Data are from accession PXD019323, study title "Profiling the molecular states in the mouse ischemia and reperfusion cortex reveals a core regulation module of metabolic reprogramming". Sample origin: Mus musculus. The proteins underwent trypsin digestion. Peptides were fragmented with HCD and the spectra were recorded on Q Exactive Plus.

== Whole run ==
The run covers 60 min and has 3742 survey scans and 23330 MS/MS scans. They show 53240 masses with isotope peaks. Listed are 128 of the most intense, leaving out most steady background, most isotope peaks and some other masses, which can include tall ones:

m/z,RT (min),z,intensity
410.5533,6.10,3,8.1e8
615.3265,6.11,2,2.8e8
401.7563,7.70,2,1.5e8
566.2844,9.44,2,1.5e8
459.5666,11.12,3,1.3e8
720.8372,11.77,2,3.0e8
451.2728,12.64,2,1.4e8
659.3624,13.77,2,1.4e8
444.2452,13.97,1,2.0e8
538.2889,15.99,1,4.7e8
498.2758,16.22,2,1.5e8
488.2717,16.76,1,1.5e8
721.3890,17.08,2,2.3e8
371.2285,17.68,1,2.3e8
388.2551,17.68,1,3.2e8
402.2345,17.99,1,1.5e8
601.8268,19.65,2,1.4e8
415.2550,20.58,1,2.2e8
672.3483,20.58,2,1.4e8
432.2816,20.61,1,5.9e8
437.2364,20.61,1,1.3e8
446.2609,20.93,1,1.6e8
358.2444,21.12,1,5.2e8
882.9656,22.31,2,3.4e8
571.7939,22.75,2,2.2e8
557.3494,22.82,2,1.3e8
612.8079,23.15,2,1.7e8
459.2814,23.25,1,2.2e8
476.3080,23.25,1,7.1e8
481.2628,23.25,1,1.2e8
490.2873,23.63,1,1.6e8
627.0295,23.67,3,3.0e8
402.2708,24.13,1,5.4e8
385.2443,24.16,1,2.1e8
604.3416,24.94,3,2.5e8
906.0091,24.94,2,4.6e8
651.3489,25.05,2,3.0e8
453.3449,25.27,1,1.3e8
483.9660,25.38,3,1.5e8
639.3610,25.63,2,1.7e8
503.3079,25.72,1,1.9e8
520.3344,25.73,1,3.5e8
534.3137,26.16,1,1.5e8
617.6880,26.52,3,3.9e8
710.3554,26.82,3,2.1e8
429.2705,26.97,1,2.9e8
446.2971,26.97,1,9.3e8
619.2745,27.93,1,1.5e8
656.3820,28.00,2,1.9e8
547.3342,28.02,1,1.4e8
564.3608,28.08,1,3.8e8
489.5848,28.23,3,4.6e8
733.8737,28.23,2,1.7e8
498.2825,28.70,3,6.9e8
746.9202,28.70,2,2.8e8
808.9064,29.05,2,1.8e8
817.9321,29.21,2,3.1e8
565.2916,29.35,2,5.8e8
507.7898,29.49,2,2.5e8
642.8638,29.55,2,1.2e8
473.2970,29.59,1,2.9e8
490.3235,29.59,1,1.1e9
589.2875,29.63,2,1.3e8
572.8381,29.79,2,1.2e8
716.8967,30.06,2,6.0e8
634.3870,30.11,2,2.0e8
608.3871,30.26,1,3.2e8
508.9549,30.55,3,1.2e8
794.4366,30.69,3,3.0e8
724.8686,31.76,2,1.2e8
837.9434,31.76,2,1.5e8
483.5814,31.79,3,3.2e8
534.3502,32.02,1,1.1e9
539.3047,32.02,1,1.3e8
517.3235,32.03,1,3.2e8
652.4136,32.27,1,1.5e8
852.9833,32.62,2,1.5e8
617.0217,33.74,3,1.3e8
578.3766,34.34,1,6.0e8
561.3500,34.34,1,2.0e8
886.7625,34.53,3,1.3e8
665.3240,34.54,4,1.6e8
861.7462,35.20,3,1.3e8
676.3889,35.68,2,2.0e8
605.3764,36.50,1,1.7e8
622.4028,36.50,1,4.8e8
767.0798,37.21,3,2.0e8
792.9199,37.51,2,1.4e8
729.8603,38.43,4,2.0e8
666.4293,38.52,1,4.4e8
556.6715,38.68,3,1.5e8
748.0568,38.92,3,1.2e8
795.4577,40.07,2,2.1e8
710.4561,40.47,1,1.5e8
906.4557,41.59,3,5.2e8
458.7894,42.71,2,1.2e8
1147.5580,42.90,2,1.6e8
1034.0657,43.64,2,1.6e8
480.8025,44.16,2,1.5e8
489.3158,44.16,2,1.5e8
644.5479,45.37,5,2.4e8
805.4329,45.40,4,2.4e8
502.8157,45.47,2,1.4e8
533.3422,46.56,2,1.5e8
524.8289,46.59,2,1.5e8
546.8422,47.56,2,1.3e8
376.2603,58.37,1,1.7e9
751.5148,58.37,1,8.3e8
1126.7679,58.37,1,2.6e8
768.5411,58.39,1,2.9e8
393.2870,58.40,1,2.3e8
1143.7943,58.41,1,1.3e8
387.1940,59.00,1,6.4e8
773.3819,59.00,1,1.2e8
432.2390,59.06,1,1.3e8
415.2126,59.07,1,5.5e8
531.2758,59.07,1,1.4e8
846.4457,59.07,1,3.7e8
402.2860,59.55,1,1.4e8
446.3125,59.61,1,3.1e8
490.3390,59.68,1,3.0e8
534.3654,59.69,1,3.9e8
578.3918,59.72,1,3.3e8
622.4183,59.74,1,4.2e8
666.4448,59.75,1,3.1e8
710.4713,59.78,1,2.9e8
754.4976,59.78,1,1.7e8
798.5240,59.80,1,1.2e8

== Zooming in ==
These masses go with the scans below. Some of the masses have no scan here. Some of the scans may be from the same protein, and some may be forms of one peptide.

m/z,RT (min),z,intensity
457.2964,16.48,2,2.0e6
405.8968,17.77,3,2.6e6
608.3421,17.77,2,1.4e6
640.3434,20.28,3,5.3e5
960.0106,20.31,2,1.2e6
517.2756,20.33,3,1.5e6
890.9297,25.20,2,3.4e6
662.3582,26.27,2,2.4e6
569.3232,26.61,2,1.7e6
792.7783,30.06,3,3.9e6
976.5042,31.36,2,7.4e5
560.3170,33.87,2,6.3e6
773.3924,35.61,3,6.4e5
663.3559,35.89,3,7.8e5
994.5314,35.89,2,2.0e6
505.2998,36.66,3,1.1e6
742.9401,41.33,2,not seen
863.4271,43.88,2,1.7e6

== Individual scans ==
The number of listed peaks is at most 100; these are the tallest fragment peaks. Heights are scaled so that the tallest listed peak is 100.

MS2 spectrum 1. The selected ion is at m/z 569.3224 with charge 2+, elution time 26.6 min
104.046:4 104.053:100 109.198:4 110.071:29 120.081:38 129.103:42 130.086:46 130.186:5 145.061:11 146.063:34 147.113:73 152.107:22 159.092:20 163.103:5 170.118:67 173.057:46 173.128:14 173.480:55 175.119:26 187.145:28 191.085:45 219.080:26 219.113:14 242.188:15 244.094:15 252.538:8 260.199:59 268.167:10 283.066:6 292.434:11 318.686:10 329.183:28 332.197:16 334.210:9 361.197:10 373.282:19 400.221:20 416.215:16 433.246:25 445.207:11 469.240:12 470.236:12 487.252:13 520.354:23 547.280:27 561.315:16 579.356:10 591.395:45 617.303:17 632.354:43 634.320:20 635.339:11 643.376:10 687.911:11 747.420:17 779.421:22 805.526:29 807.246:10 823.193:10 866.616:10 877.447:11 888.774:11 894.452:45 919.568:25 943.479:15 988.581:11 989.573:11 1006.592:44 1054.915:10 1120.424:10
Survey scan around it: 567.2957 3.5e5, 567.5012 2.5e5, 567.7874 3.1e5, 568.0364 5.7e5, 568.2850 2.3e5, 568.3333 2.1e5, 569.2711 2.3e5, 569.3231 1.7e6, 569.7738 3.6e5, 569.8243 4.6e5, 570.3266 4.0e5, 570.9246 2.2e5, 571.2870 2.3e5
Interpreted peaks:
mz,ion
147.113,y1 +K
260.199,y2 +I
373.282,y3 +I
520.354,y4 +F
591.395,y5 +A
805.526,y6 +K[hydroxyisobutyryl]
919.568,y7 +N
1006.592,y8 +S
219.080,b2 +MS
129.103,y1-H2O
130.086,y1-NH3
242.188,y2-H2O
988.581,y8-H2O
989.573,y8-NH3
191.085,a2
332.197,int(AFI)
400.221,int(NK[hydroxyisobutyryl]A)
416.215,int(SNK[hydroxyisobutyryl])
433.246,int(K[hydroxyisobutyryl]AF)
487.252,int(SNK[hydroxyisobutyryl]A)
104.053,Imm-M
120.081,Imm-F
Best match: MSNK[hydroxyisobutyryl]AFIIK
Confidence in the match: 90%
From: Unconventional myosin-Va (Myo5a, Q99104)

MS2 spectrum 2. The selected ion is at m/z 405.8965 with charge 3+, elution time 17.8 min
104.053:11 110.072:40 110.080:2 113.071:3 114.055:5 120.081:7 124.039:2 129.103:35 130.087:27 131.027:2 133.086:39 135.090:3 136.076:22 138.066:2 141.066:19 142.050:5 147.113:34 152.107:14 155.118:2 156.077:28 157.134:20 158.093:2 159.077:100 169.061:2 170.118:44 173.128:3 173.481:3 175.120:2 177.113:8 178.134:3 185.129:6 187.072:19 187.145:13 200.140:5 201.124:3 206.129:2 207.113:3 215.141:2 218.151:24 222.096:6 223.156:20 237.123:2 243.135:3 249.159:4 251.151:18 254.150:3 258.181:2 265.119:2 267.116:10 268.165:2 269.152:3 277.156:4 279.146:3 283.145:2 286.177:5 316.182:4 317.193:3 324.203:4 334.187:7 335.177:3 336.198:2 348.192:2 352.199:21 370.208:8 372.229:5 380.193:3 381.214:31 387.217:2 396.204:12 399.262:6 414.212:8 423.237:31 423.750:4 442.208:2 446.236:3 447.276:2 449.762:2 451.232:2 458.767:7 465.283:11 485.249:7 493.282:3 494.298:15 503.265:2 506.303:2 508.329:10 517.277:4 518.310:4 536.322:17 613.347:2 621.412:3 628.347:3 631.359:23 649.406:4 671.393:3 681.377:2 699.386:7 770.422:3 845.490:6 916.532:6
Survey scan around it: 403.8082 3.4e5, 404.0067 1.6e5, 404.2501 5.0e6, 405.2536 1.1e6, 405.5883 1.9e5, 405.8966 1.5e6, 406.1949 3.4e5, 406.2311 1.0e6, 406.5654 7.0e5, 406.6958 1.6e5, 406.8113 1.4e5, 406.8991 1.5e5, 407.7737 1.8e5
Interpreted peaks:
mz,ion
147.113,y1 +K
218.151,y2 +A
381.214,y3 +Y
494.298,y4 +I
631.359,y5 +H
316.182,y5++
845.490,y6 +K[hydroxyisobutyryl]
916.532,y7 +A
458.767,y7++
187.072,b2 +DA
129.103,y1-H2O
130.087,y1-NH3
200.140,y2-H2O
201.124,y2-NH3
169.061,b2-H2O
159.077,a2
348.192,int(IYA)
399.262,int(LAK[hydroxyisobutyryl])
414.212,int(HIY)
423.237,int(AK[hydroxyisobutyryl]H)
465.283,int(K[hydroxyisobutyryl]HI)
485.249,int(HIYA)
536.322,int(LAK[hydroxyisobutyryl]H)
628.347,int(K[hydroxyisobutyryl]HIY)
110.072,Imm-H
136.076,Imm-Y
Best match: DALAK[hydroxyisobutyryl]HIYAK
Confidence in the match: 90%
From: Unconventional myosin-Va (Myo5a, Q99104)

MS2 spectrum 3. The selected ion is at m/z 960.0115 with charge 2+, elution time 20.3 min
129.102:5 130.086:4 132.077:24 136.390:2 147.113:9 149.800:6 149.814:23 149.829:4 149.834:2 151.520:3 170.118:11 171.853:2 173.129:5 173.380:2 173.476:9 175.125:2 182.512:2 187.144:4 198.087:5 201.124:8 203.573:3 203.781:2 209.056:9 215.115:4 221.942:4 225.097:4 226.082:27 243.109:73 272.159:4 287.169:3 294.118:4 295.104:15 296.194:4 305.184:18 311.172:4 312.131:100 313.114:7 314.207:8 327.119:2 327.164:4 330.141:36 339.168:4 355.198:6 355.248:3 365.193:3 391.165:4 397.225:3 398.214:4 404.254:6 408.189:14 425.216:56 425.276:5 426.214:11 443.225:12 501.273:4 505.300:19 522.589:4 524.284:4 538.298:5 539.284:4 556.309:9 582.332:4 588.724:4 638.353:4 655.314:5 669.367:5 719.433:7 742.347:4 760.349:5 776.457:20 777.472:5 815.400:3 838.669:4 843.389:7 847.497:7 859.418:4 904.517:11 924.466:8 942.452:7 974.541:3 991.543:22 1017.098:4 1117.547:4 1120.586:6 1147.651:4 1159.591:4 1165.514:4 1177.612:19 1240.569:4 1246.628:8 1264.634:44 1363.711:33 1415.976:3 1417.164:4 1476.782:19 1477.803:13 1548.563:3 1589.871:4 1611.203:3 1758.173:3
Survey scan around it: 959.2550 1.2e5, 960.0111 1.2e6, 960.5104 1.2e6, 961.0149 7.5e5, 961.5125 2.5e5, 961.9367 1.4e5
Interpreted peaks:
mz,ion
147.113,y1 +K
305.184,y3 +SA
404.254,y4 +V
505.300,y5 +T
719.433,y6 +K[hydroxyisobutyryl]
776.457,y7 +G
847.497,y8 +A
904.517,y9 +G
991.543,y10 +S
1120.586,y11 +E
1177.612,y12 +G
1264.634,y13 +S
1363.711,y14 +V
1476.782,y15 +I
1589.871,y16 +I
243.109,b2 +NQ
330.141,b3 +S
443.225,b4 +I
556.309,b5 +I
129.102,y1-H2O
130.086,y1-NH3
201.124,y2-NH3
287.169,y3-H2O
1159.591,y12-H2O
1246.628,y13-H2O
225.097,b2-H2O
226.082,b2-NH3
312.131,b3-H2O
313.114,b3-NH3
425.216,b4-H2O
538.298,b5-H2O
539.284,b5-NH3
638.353,b6-NH3
215.115,a2
272.159,int(GK[hydroxyisobutyryl])
314.207,int(SII)
Best match: NQSIIVSGESGAGK[hydroxyisobutyryl]TVSAK
Confidence in the match: 90%
From: Unconventional myosin-Va (Myo5a, Q99104) (or a close relative)

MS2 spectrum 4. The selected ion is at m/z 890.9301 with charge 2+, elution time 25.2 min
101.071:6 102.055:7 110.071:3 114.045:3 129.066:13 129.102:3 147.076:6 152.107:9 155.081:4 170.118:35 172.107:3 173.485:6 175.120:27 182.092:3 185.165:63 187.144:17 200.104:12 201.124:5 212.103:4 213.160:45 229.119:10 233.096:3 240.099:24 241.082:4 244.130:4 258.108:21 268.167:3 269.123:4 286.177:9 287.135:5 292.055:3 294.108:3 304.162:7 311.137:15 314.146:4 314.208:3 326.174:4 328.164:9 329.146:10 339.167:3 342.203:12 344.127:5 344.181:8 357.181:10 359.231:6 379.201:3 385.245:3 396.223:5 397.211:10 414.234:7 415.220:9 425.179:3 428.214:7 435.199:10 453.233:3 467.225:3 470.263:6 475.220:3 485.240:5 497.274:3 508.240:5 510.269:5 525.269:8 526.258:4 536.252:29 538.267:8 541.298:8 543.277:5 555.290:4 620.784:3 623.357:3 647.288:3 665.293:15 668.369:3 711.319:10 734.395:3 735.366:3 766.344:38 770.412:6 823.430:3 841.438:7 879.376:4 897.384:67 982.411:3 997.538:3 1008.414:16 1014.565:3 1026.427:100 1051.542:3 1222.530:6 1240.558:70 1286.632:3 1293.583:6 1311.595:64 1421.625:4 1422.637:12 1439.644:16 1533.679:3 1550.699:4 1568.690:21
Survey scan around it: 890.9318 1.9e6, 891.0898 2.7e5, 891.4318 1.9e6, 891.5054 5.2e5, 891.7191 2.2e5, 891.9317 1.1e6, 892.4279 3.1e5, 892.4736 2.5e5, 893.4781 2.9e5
Interpreted peaks:
mz,ion
175.120,y1 +R
304.162,y2 +E
435.199,y3 +M
536.252,y4 +T
665.293,y5 +E
766.344,y6 +T
897.384,y7 +M
1026.427,y8 +E
1240.558,y9 +K[hydroxyisobutyryl]
620.784,y9++
1311.595,y10 +A
1439.644,y11 +Q
1568.690,y12 +E
213.160,b2 +IV
342.203,b3 +E
470.263,b4 +Q
541.298,b5 +A
287.135,y2-NH3
647.288,y5-H2O
879.376,y7-H2O
1008.414,y8-H2O
1293.583,y10-H2O
1422.637,y11-NH3
711.319,y11-H2O++
1550.699,y12-H2O
453.233,b4-NH3
185.165,a2
314.208,a3
172.107,int(QA-CO)
200.104,int(QA)
201.124,int(VE-CO)
229.119,int(VE)
233.096,int(MT)
240.099,int(EQ-H2O)
258.108,int(EQ)
286.177,int(AK[hydroxyisobutyryl])
311.137,int(EQA-H2O)
326.174,int(K[hydroxyisobutyryl]E-H2O)
329.146,int(EQA)
339.167,int(VEQ-H2O)
344.181,int(K[hydroxyisobutyryl]E)
357.181,int(VEQ)
397.211,int(AK[hydroxyisobutyryl]E-H2O)
414.234,int(QAK[hydroxyisobutyryl])
415.220,int(AK[hydroxyisobutyryl]E)
428.214,int(VEQA)
475.220,int(K[hydroxyisobutyryl]EM)
543.277,int(EQAK[hydroxyisobutyryl])
101.071,Imm-Q
102.055,Imm-E
Best match: IVEQAK[hydroxyisobutyryl]EMTETMER
Confidence in the match: 90%
From: Unconventional myosin-Va (Myo5a, Q99104)

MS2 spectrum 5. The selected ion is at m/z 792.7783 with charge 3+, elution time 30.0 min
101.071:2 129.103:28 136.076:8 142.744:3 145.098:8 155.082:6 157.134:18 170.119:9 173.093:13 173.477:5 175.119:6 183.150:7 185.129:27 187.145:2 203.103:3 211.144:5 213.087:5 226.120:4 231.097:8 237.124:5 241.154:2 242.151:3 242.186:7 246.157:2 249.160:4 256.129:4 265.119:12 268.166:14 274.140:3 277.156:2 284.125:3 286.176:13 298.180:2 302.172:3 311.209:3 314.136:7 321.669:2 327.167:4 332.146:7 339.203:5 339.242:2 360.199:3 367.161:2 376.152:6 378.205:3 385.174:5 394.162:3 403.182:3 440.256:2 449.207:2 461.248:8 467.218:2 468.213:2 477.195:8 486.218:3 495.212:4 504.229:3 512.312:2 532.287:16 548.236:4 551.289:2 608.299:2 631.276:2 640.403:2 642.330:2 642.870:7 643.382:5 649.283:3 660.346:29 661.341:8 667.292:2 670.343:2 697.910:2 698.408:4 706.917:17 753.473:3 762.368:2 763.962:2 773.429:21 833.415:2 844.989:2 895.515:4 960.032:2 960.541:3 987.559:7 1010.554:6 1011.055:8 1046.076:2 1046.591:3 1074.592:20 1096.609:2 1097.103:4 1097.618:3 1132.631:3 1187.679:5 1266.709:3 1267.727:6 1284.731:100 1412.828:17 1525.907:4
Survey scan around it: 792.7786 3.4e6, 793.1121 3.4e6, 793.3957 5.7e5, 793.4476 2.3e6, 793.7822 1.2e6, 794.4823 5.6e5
Interpreted peaks:
mz,ion
175.119,y1 +R
246.157,y2 +A
360.199,y3 +N
461.248,y4 +T
532.287,y5 +A
660.346,y6 +Q
773.429,y7 +L
987.559,y8 +K[hydroxyisobutyryl]
1074.592,y9 +S
1187.679,y10 +I
1284.731,y11 +P
642.870,y11++
1412.828,y12 +K
706.917,y12++
1525.907,y13 +I
844.989,y14++ +Y
895.515,y15++ +T
960.032,y16++ +E
1010.554,y17++ +T
1046.076,y18++ +A
1096.609,y19++ +T
185.129,b2 +LA
286.176,b3 +T
642.330,y6-H2O
321.669,y6-H2O++
1266.709,y11-H2O
697.910,y12-H2O++
698.408,y12-NH3++
268.166,b3-H2O
339.203,b4-H2O
440.256,b5-H2O
670.343,b7-H2O
833.415,b8-H2O
157.134,a2
145.098,int(AT-CO)
155.082,int(AT-H2O)
173.093,int(AT)
183.150,int(PI-CO)
203.103,int(TE-CO)
211.144,int(PI)
213.087,int(TE-H2O)
231.097,int(TE)
237.124,int(TY-CO)
242.151,int(LQ)
242.186,int(IK)
249.160,int(YI-CO)
256.129,int(TAT-H2O)
265.119,int(TY)
274.140,int(TAT)
277.156,int(YI)
298.180,int(PIS)
302.172,int(SK[hydroxyisobutyryl])
314.136,int(TET-H2O)
332.146,int(TET)
339.242,int(IKP)
376.152,int(ETY-H2O)
378.205,int(TYI)
394.162,int(ETY)
403.182,int(TATE)
495.212,int(TETY)
512.312,int(PISK[hydroxyisobutyryl])
101.071,Imm-Q
136.076,Imm-Y
960.541,y16++ M+1
1011.055,y17++ M+1
1097.103,y19++ M+1
Best match: LATATETYIKPISK[hydroxyisobutyryl]LQATNAR
Confidence in the match: 90%
From: Unconventional myosin-Va (Myo5a, Q99104)

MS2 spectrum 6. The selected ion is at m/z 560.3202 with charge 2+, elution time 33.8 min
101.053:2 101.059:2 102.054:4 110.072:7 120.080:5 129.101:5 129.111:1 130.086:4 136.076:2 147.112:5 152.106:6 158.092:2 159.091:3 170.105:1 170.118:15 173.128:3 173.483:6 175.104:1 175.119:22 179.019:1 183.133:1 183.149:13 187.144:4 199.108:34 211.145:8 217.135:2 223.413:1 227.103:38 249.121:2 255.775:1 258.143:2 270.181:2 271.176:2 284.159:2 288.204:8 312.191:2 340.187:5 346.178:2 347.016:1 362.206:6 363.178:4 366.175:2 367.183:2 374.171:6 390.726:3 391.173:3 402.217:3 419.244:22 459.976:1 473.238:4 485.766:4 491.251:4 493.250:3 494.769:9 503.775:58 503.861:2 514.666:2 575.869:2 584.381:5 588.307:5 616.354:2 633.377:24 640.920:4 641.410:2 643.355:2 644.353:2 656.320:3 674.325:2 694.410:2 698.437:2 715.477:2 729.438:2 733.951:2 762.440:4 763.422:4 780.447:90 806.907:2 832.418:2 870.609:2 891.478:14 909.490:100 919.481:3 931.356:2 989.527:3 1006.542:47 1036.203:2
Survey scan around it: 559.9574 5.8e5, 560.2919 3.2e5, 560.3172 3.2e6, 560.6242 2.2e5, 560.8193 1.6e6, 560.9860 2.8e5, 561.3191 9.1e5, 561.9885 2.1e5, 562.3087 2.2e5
Interpreted peaks:
mz,ion
175.119,y1 +R
288.204,y2 +L
419.244,y3 +M
633.377,y4 +K[hydroxyisobutyryl]
780.447,y5 +F
390.726,y5++
909.490,y6 +E
1006.542,y7 +P
503.775,y7++
211.145,b2 +LP
340.187,b3 +E
158.092,y1-NH3
271.176,y2-NH3
402.217,y3-NH3
616.354,y4-NH3
763.422,y5-NH3
891.478,y6-H2O
494.769,y7-H2O++
183.149,a2
312.191,a3
199.108,int(PE-CO)
227.103,int(PE)
346.178,int(K[hydroxyisobutyryl]M)
362.206,int(FK[hydroxyisobutyryl])
374.171,int(PEF)
473.238,int(EFK[hydroxyisobutyryl]-H2O)
491.251,int(EFK[hydroxyisobutyryl])
493.250,int(FK[hydroxyisobutyryl]M)
588.307,int(PEFK[hydroxyisobutyryl])
102.054,Imm-E
120.080,Imm-F
Best match: LPEFK[hydroxyisobutyryl]MLR
Confidence in the match: 90%
From: Unconventional myosin-Va (Myo5a, Q99104)

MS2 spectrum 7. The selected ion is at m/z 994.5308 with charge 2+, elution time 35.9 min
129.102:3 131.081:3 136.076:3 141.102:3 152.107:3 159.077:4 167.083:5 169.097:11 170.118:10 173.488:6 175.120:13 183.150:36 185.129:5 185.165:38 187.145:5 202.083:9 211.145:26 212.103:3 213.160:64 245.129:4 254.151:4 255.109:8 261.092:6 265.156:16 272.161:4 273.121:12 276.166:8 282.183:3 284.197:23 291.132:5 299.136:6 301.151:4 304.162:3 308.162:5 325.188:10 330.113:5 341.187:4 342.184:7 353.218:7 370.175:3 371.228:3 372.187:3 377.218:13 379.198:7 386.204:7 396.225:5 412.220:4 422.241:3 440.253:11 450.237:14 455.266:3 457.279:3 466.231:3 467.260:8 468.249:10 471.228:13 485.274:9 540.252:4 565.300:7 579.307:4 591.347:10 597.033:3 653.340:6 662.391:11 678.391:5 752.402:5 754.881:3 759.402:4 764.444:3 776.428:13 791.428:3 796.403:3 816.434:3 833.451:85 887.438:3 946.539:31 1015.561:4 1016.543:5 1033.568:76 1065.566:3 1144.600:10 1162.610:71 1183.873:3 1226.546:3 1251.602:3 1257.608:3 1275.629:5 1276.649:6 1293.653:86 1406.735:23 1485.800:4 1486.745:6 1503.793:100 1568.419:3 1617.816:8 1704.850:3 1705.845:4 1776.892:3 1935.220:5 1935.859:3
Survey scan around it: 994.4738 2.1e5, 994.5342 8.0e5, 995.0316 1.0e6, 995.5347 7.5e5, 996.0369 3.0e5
Interpreted peaks:
mz,ion
175.120,y1 +R
276.166,y2 +T
377.218,y3 +T
591.347,y4 +K[hydroxyisobutyryl]
662.391,y5 +A
776.428,y6 +N
833.451,y7 +G
946.539,y8 +I
1033.568,y9 +S
1162.610,y10 +E
1293.653,y11 +M
1406.735,y12 +I
1503.793,y13 +P
752.402,y13++
1617.816,y14 +N
1704.850,y15 +S
213.160,b2 +VL
284.197,b3 +A
371.228,b4 +S
485.274,b5 +N
759.402,y6-NH3
816.434,y7-NH3
1015.561,y9-H2O
1016.543,y9-NH3
1144.600,y10-H2O
1275.629,y11-H2O
1485.800,y13-H2O
1486.745,y13-NH3
353.218,b4-H2O
467.260,b5-H2O
468.249,b5-NH3
565.300,b6-NH3
678.391,b7-NH3
185.165,a2
457.279,a5
131.081,int(AS-CO)
159.077,int(AS)
183.150,int(PI-CO)
185.129,int(LA)
202.083,int(SN)
211.145,int(PI)
212.103,int(NP)
254.151,int(LAS-H2O)
255.109,int(ASN-H2O)
261.092,int(ME)
272.161,int(LAS)
273.121,int(ASN)
299.136,int(SNP)
325.188,int(NPI)
342.184,int(PIM)
370.175,int(ASNP)
372.187,int(SIGN)
386.204,int(LASN)
412.220,int(SNPI)
471.228,int(PIME)
1705.845,y15 M+1
Best match: VLASNPIMESIGNAK[hydroxyisobutyryl]TTR
Confidence in the match: 90%
From: Unconventional myosin-Va (Myo5a, Q99104)

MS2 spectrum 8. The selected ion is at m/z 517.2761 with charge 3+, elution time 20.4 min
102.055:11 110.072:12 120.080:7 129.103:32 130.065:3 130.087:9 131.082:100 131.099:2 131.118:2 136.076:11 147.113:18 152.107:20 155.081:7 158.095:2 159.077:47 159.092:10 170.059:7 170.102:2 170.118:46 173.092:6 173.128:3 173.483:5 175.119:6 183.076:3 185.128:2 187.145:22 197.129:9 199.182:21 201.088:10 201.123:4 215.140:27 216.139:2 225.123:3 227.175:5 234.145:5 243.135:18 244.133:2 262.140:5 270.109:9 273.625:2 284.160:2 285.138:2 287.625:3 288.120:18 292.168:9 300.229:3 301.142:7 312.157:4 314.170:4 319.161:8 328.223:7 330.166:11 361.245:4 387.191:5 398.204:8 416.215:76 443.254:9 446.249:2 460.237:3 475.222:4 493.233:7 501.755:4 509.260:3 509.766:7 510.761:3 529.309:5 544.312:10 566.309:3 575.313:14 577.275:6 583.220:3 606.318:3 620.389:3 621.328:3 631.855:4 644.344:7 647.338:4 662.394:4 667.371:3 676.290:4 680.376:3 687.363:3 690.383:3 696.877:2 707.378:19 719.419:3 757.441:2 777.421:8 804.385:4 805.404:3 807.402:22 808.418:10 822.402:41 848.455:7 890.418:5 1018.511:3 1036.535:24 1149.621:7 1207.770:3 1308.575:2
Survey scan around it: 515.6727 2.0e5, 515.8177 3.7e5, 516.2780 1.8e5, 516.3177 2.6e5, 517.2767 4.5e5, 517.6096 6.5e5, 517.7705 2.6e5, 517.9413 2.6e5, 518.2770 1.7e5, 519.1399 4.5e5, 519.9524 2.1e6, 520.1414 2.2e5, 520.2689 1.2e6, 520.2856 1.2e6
Interpreted peaks:
mz,ion
147.113,y1 +K
262.140,y2 +D
319.161,y3 +G
416.215,y4 +P
544.312,y5 +K
707.378,y6 +Y
822.402,y7 +D
1036.535,y8 +K[hydroxyisobutyryl]
1149.621,y9 +L
575.313,y9++
631.855,y10++ +L
159.077,b2 +SA
288.120,b3 +E
129.103,y1-H2O
130.087,y1-NH3
244.133,y2-H2O
398.204,y4-H2O
804.385,y7-H2O
509.766,y8-H2O++
566.309,y9-H2O++
270.109,b3-H2O
131.082,a2
155.081,int(PG)
173.092,int(AE-CO)
183.076,int(AE-H2O)
199.182,int(LL-CO)
201.088,int(AE)
215.140,int(EL-CO)
225.123,int(EL-H2O)
227.175,int(LL)
243.135,int(EL)
292.168,int(YK)
300.229,int(LK[hydroxyisobutyryl]-CO)
314.170,int(AEL)
328.223,int(LK[hydroxyisobutyryl])
330.166,int(K[hydroxyisobutyryl]D)
443.254,int(LK[hydroxyisobutyryl]D)
493.233,int(K[hydroxyisobutyryl]DY)
606.318,int(LK[hydroxyisobutyryl]DY)
621.328,int(K[hydroxyisobutyryl]DYK)
102.055,Imm-E
136.076,Imm-Y
Best match: SAELLK[hydroxyisobutyryl]DYKPGDK
Confidence in the match: 90%
From: Unconventional myosin-Va (Myo5a, Q99104)

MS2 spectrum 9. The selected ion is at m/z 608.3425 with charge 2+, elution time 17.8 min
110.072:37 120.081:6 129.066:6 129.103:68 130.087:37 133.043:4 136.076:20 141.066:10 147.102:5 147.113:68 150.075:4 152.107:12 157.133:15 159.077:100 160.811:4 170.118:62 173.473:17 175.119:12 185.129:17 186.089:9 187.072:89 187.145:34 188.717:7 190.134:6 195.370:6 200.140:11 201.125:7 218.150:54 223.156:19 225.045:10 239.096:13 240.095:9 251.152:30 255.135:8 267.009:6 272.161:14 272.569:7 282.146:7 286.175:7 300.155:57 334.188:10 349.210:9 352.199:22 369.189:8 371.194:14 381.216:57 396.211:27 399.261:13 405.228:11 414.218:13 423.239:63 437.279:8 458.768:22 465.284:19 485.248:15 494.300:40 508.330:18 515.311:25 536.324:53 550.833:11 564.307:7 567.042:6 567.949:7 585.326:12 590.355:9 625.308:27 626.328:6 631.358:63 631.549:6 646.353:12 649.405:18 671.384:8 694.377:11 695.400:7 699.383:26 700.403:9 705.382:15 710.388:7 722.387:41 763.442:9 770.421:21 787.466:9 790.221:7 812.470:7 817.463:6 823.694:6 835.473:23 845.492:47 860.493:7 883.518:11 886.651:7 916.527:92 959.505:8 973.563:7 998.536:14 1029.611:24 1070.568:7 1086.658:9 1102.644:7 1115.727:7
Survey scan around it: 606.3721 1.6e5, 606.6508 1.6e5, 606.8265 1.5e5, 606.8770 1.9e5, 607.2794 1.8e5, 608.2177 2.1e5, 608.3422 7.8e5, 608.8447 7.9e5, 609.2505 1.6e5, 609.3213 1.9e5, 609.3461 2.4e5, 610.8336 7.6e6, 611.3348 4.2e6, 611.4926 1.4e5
The same neutral mass as scan 2, in a different charge state and at about the same time. Shared peaks include scan 2's y1, y2, y3, y4, y5, y6, y7 and y7++.
Interpreted peaks:
mz,ion
147.113,y1 +K
218.150,y2 +A
381.216,y3 +Y
494.300,y4 +I
631.358,y5 +H
845.492,y6 +K[hydroxyisobutyryl]
916.527,y7 +A
458.768,y7++
1029.611,y8 +L
515.311,y8++
550.833,y9++ +A
187.072,b2 +DA
300.155,b3 +L
371.194,b4 +A
585.326,b5 +K[hydroxyisobutyryl]
722.387,b6 +H
835.473,b7 +I
998.536,b8 +Y
129.103,y1-H2O
130.087,y1-NH3
200.140,y2-H2O
201.125,y2-NH3
282.146,b3-H2O
817.463,b7-H2O
159.077,a2
272.161,a3
157.133,int(AL-CO)
185.129,int(AL)
223.156,int(HI-CO)
251.152,int(HI)
286.175,int(AK[hydroxyisobutyryl])
352.199,int(K[hydroxyisobutyryl]H)
399.261,int(LAK[hydroxyisobutyryl])
414.218,int(HIY)
423.239,int(AK[hydroxyisobutyryl]H)
465.284,int(K[hydroxyisobutyryl]HI)
536.324,int(LAK[hydroxyisobutyryl]H)
110.072,Imm-H
136.076,Imm-Y
Best match: DALAK[hydroxyisobutyryl]HIYAK
Confidence in the match: 90%
From: Unconventional myosin-Va (Myo5a, Q99104)

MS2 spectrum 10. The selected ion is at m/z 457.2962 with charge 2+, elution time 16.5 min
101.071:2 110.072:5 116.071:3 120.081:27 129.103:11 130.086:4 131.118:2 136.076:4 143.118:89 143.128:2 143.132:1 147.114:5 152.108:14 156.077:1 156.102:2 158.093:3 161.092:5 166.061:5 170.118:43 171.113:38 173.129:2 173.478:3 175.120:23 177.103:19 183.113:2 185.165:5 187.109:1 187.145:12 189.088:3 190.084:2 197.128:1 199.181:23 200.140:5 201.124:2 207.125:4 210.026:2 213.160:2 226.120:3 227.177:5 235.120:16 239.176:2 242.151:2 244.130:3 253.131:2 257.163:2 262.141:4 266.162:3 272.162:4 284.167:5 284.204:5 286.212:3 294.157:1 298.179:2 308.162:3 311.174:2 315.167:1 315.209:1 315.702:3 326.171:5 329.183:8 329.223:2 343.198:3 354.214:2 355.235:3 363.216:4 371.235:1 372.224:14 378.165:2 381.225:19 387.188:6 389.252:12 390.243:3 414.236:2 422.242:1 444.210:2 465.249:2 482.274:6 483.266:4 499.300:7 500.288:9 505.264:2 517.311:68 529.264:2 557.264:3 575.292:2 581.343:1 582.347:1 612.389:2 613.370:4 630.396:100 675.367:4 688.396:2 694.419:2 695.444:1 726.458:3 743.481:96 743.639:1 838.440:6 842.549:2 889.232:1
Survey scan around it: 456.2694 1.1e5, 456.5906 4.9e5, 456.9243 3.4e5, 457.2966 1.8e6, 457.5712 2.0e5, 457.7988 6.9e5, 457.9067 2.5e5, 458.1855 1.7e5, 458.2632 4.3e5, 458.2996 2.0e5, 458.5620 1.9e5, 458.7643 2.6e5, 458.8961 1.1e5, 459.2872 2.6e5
Interpreted peaks:
mz,ion
175.120,y1 +R
389.252,y2 +K[hydroxyisobutyryl]
517.311,y3 +Q
630.396,y4 +I
315.702,y4++
743.481,y5 +I
842.549,y6 +V
171.113,b2 +AV
158.093,y1-NH3
372.224,y2-NH3
499.300,y3-H2O
500.288,y3-NH3
612.389,y4-H2O
613.370,y4-NH3
726.458,y5-NH3
143.118,a2
185.165,int(VI-CO)
199.181,int(II-CO)
213.160,int(VI)
227.177,int(II)
242.151,int(IQ)
343.198,int(QK[hydroxyisobutyryl])
355.235,int(IIQ)
101.071,Imm-Q
Best match: AVIIQK[hydroxyisobutyryl]R
Confidence in the match: 90%
From: Unconventional myosin-Va (Myo5a, Q99104)

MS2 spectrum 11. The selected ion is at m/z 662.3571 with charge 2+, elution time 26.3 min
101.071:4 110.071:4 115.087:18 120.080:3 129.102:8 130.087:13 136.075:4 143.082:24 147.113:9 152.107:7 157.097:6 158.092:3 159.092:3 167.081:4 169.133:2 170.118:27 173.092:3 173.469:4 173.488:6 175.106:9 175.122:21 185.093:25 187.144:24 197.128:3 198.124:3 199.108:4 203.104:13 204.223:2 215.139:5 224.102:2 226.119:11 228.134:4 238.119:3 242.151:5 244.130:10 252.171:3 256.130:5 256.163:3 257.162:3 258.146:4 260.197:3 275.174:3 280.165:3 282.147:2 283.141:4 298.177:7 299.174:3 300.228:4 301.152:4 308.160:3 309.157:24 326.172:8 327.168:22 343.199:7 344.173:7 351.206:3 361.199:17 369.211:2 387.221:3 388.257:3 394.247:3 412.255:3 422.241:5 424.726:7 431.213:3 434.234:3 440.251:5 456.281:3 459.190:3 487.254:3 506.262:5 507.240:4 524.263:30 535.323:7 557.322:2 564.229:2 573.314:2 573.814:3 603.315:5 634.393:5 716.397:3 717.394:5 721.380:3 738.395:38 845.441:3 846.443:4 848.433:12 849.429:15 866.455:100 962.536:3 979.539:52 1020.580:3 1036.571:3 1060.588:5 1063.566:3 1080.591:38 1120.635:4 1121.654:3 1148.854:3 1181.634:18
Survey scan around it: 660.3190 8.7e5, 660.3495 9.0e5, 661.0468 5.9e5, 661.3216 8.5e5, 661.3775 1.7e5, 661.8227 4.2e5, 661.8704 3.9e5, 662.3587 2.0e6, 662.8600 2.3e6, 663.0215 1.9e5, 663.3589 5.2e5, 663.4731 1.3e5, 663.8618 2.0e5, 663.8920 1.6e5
Interpreted peaks:
mz,ion
175.122,y1 +R
361.199,y2 +W
524.263,y3 +Y
738.395,y4 +K[hydroxyisobutyryl]
866.455,y5 +Q
979.539,y6 +I
1080.591,y7 +T
1181.634,y8 +T
143.082,b2 +AA
244.130,b3 +T
158.092,y1-NH3
344.173,y2-NH3
507.240,y3-NH3
849.429,y5-NH3
1063.566,y7-NH3
226.119,b3-H2O
327.168,b4-H2O
440.251,b5-H2O
115.087,a2
173.092,int(AT)
175.106,int(TT-CO)
185.093,int(TT-H2O)
187.144,int(TI-CO)
197.128,int(TI-H2O)
203.104,int(TT)
215.139,int(TI)
242.151,int(IQ)
343.199,int(QK[hydroxyisobutyryl])
456.281,int(IQK[hydroxyisobutyryl])
506.262,int(QK[hydroxyisobutyryl]Y)
101.071,Imm-Q
136.075,Imm-Y
159.092,Imm-W
Best match: AATTIQK[hydroxyisobutyryl]YWR
Confidence in the match: 90%
From: Unconventional myosin-Va (Myo5a, Q99104)

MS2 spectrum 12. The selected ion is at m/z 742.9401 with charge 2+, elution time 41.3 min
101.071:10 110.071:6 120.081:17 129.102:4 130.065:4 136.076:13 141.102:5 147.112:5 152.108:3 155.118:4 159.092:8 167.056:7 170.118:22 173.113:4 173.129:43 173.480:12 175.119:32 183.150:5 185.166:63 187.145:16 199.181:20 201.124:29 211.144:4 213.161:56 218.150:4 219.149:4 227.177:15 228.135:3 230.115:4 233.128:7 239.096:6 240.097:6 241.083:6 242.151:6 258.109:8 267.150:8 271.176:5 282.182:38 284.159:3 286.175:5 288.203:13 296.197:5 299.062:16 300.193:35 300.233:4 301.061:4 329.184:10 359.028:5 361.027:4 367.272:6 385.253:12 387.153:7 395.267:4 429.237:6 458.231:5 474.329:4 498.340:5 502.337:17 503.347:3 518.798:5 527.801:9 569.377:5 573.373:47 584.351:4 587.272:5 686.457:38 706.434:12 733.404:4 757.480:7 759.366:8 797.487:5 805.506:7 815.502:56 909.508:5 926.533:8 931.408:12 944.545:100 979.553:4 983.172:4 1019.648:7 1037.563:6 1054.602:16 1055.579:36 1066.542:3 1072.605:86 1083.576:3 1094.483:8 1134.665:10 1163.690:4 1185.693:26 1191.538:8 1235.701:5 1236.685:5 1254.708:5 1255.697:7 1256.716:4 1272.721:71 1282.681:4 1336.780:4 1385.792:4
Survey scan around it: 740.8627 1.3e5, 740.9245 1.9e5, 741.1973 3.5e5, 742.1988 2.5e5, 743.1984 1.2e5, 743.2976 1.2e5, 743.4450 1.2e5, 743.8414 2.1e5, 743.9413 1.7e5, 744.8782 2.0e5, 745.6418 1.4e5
Interpreted peaks:
mz,ion
175.119,y1 +R
288.203,y2 +L
502.337,y3 +K[hydroxyisobutyryl]
573.373,y4 +A
686.457,y5 +I
815.502,y6 +E
944.545,y7 +E
1072.605,y8 +Q
1185.693,y9 +L
1272.721,y10 +S
1385.792,y11 +L
213.161,b2 +VL
300.193,b3 +S
271.176,y2-NH3
797.487,y6-H2O
926.533,y7-H2O
1054.602,y8-H2O
1055.579,y8-NH3
527.801,y8-H2O++
1254.708,y10-H2O
1255.697,y10-NH3
282.182,b3-H2O
395.267,b4-H2O
185.166,a2
173.129,int(LS-CO)
201.124,int(LS)
230.115,int(QE-CO)
240.097,int(QE-H2O)
242.151,int(LQ)
258.109,int(QE)
286.175,int(AK[hydroxyisobutyryl])
329.184,int(SLQ)
387.153,int(QEE)
101.071,Imm-Q
Best match: VLSLQEEIAK[hydroxyisobutyryl]LR
Confidence in the match: 90%
From: Unconventional myosin-Va (Myo5a, Q99104)

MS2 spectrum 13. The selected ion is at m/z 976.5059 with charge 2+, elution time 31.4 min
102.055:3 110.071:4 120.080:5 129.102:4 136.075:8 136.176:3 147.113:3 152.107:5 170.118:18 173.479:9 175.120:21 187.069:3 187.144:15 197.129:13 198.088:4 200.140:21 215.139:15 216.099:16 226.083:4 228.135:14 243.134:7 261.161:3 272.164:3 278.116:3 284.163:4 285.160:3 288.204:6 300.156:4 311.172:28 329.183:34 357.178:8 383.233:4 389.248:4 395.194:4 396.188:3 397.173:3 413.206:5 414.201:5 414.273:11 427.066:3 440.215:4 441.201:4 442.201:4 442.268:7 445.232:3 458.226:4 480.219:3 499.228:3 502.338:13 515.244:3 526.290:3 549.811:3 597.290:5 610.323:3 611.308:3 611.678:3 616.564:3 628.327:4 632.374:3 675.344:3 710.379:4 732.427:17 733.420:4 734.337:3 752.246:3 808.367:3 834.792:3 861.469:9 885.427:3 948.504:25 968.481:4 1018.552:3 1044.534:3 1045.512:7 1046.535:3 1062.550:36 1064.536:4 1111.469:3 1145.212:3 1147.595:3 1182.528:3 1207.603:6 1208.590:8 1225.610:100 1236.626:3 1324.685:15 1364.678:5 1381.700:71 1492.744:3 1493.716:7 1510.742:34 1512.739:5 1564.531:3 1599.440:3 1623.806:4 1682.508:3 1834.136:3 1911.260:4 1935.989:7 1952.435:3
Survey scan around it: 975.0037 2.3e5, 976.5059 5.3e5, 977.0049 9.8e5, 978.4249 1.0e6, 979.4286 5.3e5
Interpreted peaks:
mz,ion
175.120,y1 +R
288.204,y2 +L
502.338,y3 +K[hydroxyisobutyryl]
732.427,y5 +TE
861.469,y6 +E
948.504,y7 +S
1062.550,y8 +N
1225.610,y9 +Y
1324.685,y10 +V
1381.700,y11 +G
1510.742,y12 +E
215.139,b2 +LT
329.183,b3 +N
442.268,b4 +L
628.327,b6 +EG
1044.534,y8-H2O
1045.512,y8-NH3
1207.603,y9-H2O
1208.590,y9-NH3
1364.678,y11-NH3
1492.744,y12-H2O
1493.716,y12-NH3
197.129,b2-H2O
311.172,b3-H2O
610.323,b6-H2O
611.308,b6-NH3
710.379,b7-NH3
187.144,a2
414.273,a4
198.088,int(TN-H2O)
200.140,int(NL-CO)
216.099,int(TN)
228.135,int(NL)
243.134,int(LE)
278.116,int(YN)
300.156,int(LEG)
357.178,int(NLE)
414.201,int(NLEG)
445.232,int(TEK[hydroxyisobutyryl])
458.226,int(TNLE)
102.055,Imm-E
136.075,Imm-Y
Best match: LTNLEGVYNSETEK[hydroxyisobutyryl]LR
Confidence in the match: 90%
From: Unconventional myosin-Va (Myo5a, Q99104)

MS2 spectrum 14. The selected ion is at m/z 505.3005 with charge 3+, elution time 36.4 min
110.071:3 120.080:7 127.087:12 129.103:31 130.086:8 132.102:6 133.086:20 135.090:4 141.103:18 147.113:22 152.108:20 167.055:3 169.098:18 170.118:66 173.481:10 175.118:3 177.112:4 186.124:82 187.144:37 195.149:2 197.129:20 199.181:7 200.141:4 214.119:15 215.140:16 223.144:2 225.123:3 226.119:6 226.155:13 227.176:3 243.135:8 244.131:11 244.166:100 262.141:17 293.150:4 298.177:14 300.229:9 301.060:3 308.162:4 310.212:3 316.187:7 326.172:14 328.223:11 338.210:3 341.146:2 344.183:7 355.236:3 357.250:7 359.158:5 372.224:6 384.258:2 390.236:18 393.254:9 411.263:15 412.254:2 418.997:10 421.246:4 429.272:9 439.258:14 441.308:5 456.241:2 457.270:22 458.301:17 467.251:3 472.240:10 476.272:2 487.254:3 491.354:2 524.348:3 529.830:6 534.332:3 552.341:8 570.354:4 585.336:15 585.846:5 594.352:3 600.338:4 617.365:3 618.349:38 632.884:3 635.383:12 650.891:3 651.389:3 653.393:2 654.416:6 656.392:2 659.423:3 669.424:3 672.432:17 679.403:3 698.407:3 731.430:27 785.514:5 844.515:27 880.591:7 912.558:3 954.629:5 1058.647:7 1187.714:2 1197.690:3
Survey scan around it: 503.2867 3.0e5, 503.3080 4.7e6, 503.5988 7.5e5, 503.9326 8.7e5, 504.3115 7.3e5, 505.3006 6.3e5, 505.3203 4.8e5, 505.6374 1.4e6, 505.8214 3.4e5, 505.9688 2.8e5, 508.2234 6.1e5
Interpreted peaks:
mz,ion
147.113,y1 +K
262.141,y2 +D
390.236,y3 +K
618.349,y5 +LD
731.430,y6 +I
844.515,y7 +L
1058.647,y8 +K[hydroxyisobutyryl]
529.830,y8++
594.352,y9++ +E
650.891,y10++ +L
214.119,b2 +NV
456.241,b4 +LE
129.103,y1-H2O
130.086,y1-NH3
244.131,y2-H2O
372.224,y3-H2O
487.254,y4-H2O
600.338,y5-H2O
585.336,y9-H2O++
186.124,a2
359.158,int(DKD)
439.258,int(LEK[hydroxyisobutyryl]-H2O)
441.308,int(K[hydroxyisobutyryl]LI)
457.270,int(LEK[hydroxyisobutyryl])
472.240,int(LDKD)
570.354,int(LEK[hydroxyisobutyryl]L)
651.389,y10++ M+1
Best match: NVLEK[hydroxyisobutyryl]LILDKDK
Confidence in the match: 90%
From: Unconventional myosin-Va (Myo5a, Q99104)

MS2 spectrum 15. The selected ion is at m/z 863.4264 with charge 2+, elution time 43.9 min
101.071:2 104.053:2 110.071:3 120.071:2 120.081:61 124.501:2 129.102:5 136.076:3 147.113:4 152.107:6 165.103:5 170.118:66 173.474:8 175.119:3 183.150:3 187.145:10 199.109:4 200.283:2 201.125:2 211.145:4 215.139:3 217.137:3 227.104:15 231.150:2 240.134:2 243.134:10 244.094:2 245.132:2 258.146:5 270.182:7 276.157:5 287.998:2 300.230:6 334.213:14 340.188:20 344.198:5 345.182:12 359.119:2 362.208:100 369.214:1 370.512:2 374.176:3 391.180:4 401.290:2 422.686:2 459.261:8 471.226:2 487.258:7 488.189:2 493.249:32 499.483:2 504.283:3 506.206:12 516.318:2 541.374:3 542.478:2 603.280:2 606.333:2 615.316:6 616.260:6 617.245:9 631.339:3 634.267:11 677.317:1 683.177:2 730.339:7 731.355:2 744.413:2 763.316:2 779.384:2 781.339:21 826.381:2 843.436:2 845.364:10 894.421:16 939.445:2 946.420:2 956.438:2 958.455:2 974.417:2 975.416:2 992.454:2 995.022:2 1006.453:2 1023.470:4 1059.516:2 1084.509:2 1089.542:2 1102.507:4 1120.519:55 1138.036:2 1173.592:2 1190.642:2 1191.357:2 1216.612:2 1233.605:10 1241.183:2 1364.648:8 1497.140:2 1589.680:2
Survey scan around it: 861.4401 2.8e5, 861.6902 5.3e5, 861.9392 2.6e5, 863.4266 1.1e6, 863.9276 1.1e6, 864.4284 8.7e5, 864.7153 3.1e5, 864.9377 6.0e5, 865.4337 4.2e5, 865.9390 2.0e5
Interpreted peaks:
mz,ion
147.113,y1 +K
276.157,y2 +E
391.180,y3 +D
506.206,y4 +D
634.267,y5 +Q
781.339,y6 +F
894.421,y7 +L
1023.470,y8 +E
1120.519,y9 +P
1233.605,y10 +L
1364.648,y11 +M
362.208,b2 +FK[hydroxyisobutyryl]
493.249,b3 +M
606.333,b4 +L
129.102,y1-H2O
258.146,y2-H2O
616.260,y5-H2O
617.245,y5-NH3
1102.507,y9-H2O
344.198,b2-H2O
345.182,b2-NH3
334.213,a2
183.150,int(LP-CO)
199.109,int(PE-CO)
211.145,int(LP)
215.139,int(EL-CO)
217.137,int(ML-CO)
227.104,int(PE)
243.134,int(EL)
244.094,int(QD)
245.132,int(ML)
340.188,int(LPE)
359.119,int(QDD)
459.261,int(K[hydroxyisobutyryl]ML)
471.226,int(MLPE)
487.258,int(PELF)
615.316,int(PELFQ)
730.339,int(PELFQD)
101.071,Imm-Q
104.053,Imm-M
120.081,Imm-F
Best match: FK[hydroxyisobutyryl]MLPELFQDDEK
Confidence in the match: 90%
From: Unconventional myosin-Va (Myo5a, Q99104)

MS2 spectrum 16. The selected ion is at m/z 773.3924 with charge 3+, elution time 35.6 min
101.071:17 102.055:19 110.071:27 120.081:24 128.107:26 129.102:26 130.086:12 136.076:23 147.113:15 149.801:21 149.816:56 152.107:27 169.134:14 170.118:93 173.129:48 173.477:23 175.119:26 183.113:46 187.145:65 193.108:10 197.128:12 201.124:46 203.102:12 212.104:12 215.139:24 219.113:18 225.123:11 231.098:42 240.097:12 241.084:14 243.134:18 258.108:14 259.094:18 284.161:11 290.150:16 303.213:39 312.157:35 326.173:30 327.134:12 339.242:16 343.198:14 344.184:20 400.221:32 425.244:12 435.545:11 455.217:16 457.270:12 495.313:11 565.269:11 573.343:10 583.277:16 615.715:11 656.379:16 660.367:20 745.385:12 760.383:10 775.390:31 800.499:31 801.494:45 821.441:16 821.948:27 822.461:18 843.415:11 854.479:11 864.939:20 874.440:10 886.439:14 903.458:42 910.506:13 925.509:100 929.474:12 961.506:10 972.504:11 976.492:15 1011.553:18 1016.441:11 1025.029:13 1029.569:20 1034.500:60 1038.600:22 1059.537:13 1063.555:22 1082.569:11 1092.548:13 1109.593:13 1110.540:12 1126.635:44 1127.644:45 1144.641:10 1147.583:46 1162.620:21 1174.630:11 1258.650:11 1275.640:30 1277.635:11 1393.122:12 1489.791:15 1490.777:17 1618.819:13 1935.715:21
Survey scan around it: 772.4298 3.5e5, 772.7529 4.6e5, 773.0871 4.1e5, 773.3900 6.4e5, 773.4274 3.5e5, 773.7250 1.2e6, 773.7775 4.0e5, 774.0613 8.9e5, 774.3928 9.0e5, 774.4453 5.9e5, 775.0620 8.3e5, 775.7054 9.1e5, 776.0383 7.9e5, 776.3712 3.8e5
Interpreted peaks:
mz,ion
147.113,y1 +K
303.213,y2 +R
660.367,y5 +ELD
775.390,y6 +D
903.458,y7 +Q
1034.500,y8 +M
1147.583,y9 +L
1275.640,y10 +Q
1489.791,y11 +K[hydroxyisobutyryl]
745.385,y11++
1618.819,y12 +E
1059.537,y16++
201.124,b2 +VT
129.102,y1-H2O
130.086,y1-NH3
886.439,y7-NH3
864.939,y13-H2O++
183.113,b2-H2O
312.157,b3-H2O
425.244,b4-H2O
173.129,a2
326.173,int(TEL-H2O)
344.184,int(TEL)
101.071,Imm-Q
102.055,Imm-E
Best match: VTELEQEK[hydroxyisobutyryl]QLMQDELDRK
Confidence in the match: 90%
From: Unconventional myosin-Va (Myo5a, Q99104)

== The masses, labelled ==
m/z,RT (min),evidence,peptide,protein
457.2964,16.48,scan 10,AVIIQK[hydroxyisobutyryl]R,Myo5a
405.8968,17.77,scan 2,DALAK[hydroxyisobutyryl]HIYAK,Myo5a
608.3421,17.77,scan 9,DALAK[hydroxyisobutyryl]HIYAK,Myo5a
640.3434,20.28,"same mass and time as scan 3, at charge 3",NQSIIVSGESGAGK[hydroxyisobutyryl]TVSAK,Myo5a (or a close relative)
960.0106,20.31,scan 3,NQSIIVSGESGAGK[hydroxyisobutyryl]TVSAK,Myo5a (or a close relative)
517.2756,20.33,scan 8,SAELLK[hydroxyisobutyryl]DYKPGDK,Myo5a
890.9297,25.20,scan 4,IVEQAK[hydroxyisobutyryl]EMTETMER,Myo5a
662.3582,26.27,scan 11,AATTIQK[hydroxyisobutyryl]YWR,Myo5a
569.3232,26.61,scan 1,MSNK[hydroxyisobutyryl]AFIIK,Myo5a
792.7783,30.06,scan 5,LATATETYIKPISK[hydroxyisobutyryl]LQATNAR,Myo5a
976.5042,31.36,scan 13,LTNLEGVYNSETEK[hydroxyisobutyryl]LR,Myo5a
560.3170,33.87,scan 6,LPEFK[hydroxyisobutyryl]MLR,Myo5a
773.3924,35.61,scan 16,VTELEQEK[hydroxyisobutyryl]QLMQDELDRK,Myo5a
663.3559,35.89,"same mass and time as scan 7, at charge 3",VLASNPIMESIGNAK[hydroxyisobutyryl]TTR,Myo5a
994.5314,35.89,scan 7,VLASNPIMESIGNAK[hydroxyisobutyryl]TTR,Myo5a
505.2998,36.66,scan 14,NVLEK[hydroxyisobutyryl]LILDKDK,Myo5a
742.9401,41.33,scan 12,VLSLQEEIAK[hydroxyisobutyryl]LR,Myo5a
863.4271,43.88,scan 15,FK[hydroxyisobutyryl]MLPELFQDDEK,Myo5a

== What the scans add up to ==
- Scans 1, 2, 3, 4, 5, 6, 7, 8, 9, 10, 11, 12, 13, 14, 15 and 16: 15 peptides of Unconventional myosin-Va (Myo5a, Q99104). These scans cover residues 24-36, 156-174, 196-213, 271-278, 380-410, 543-551, 585-597, 729-740, 817-826, 866-872, 950-965, 985-996, 1045-1058 and 1162-1179 of its 1853 residues. 1 of the peptides could also come from a close relative.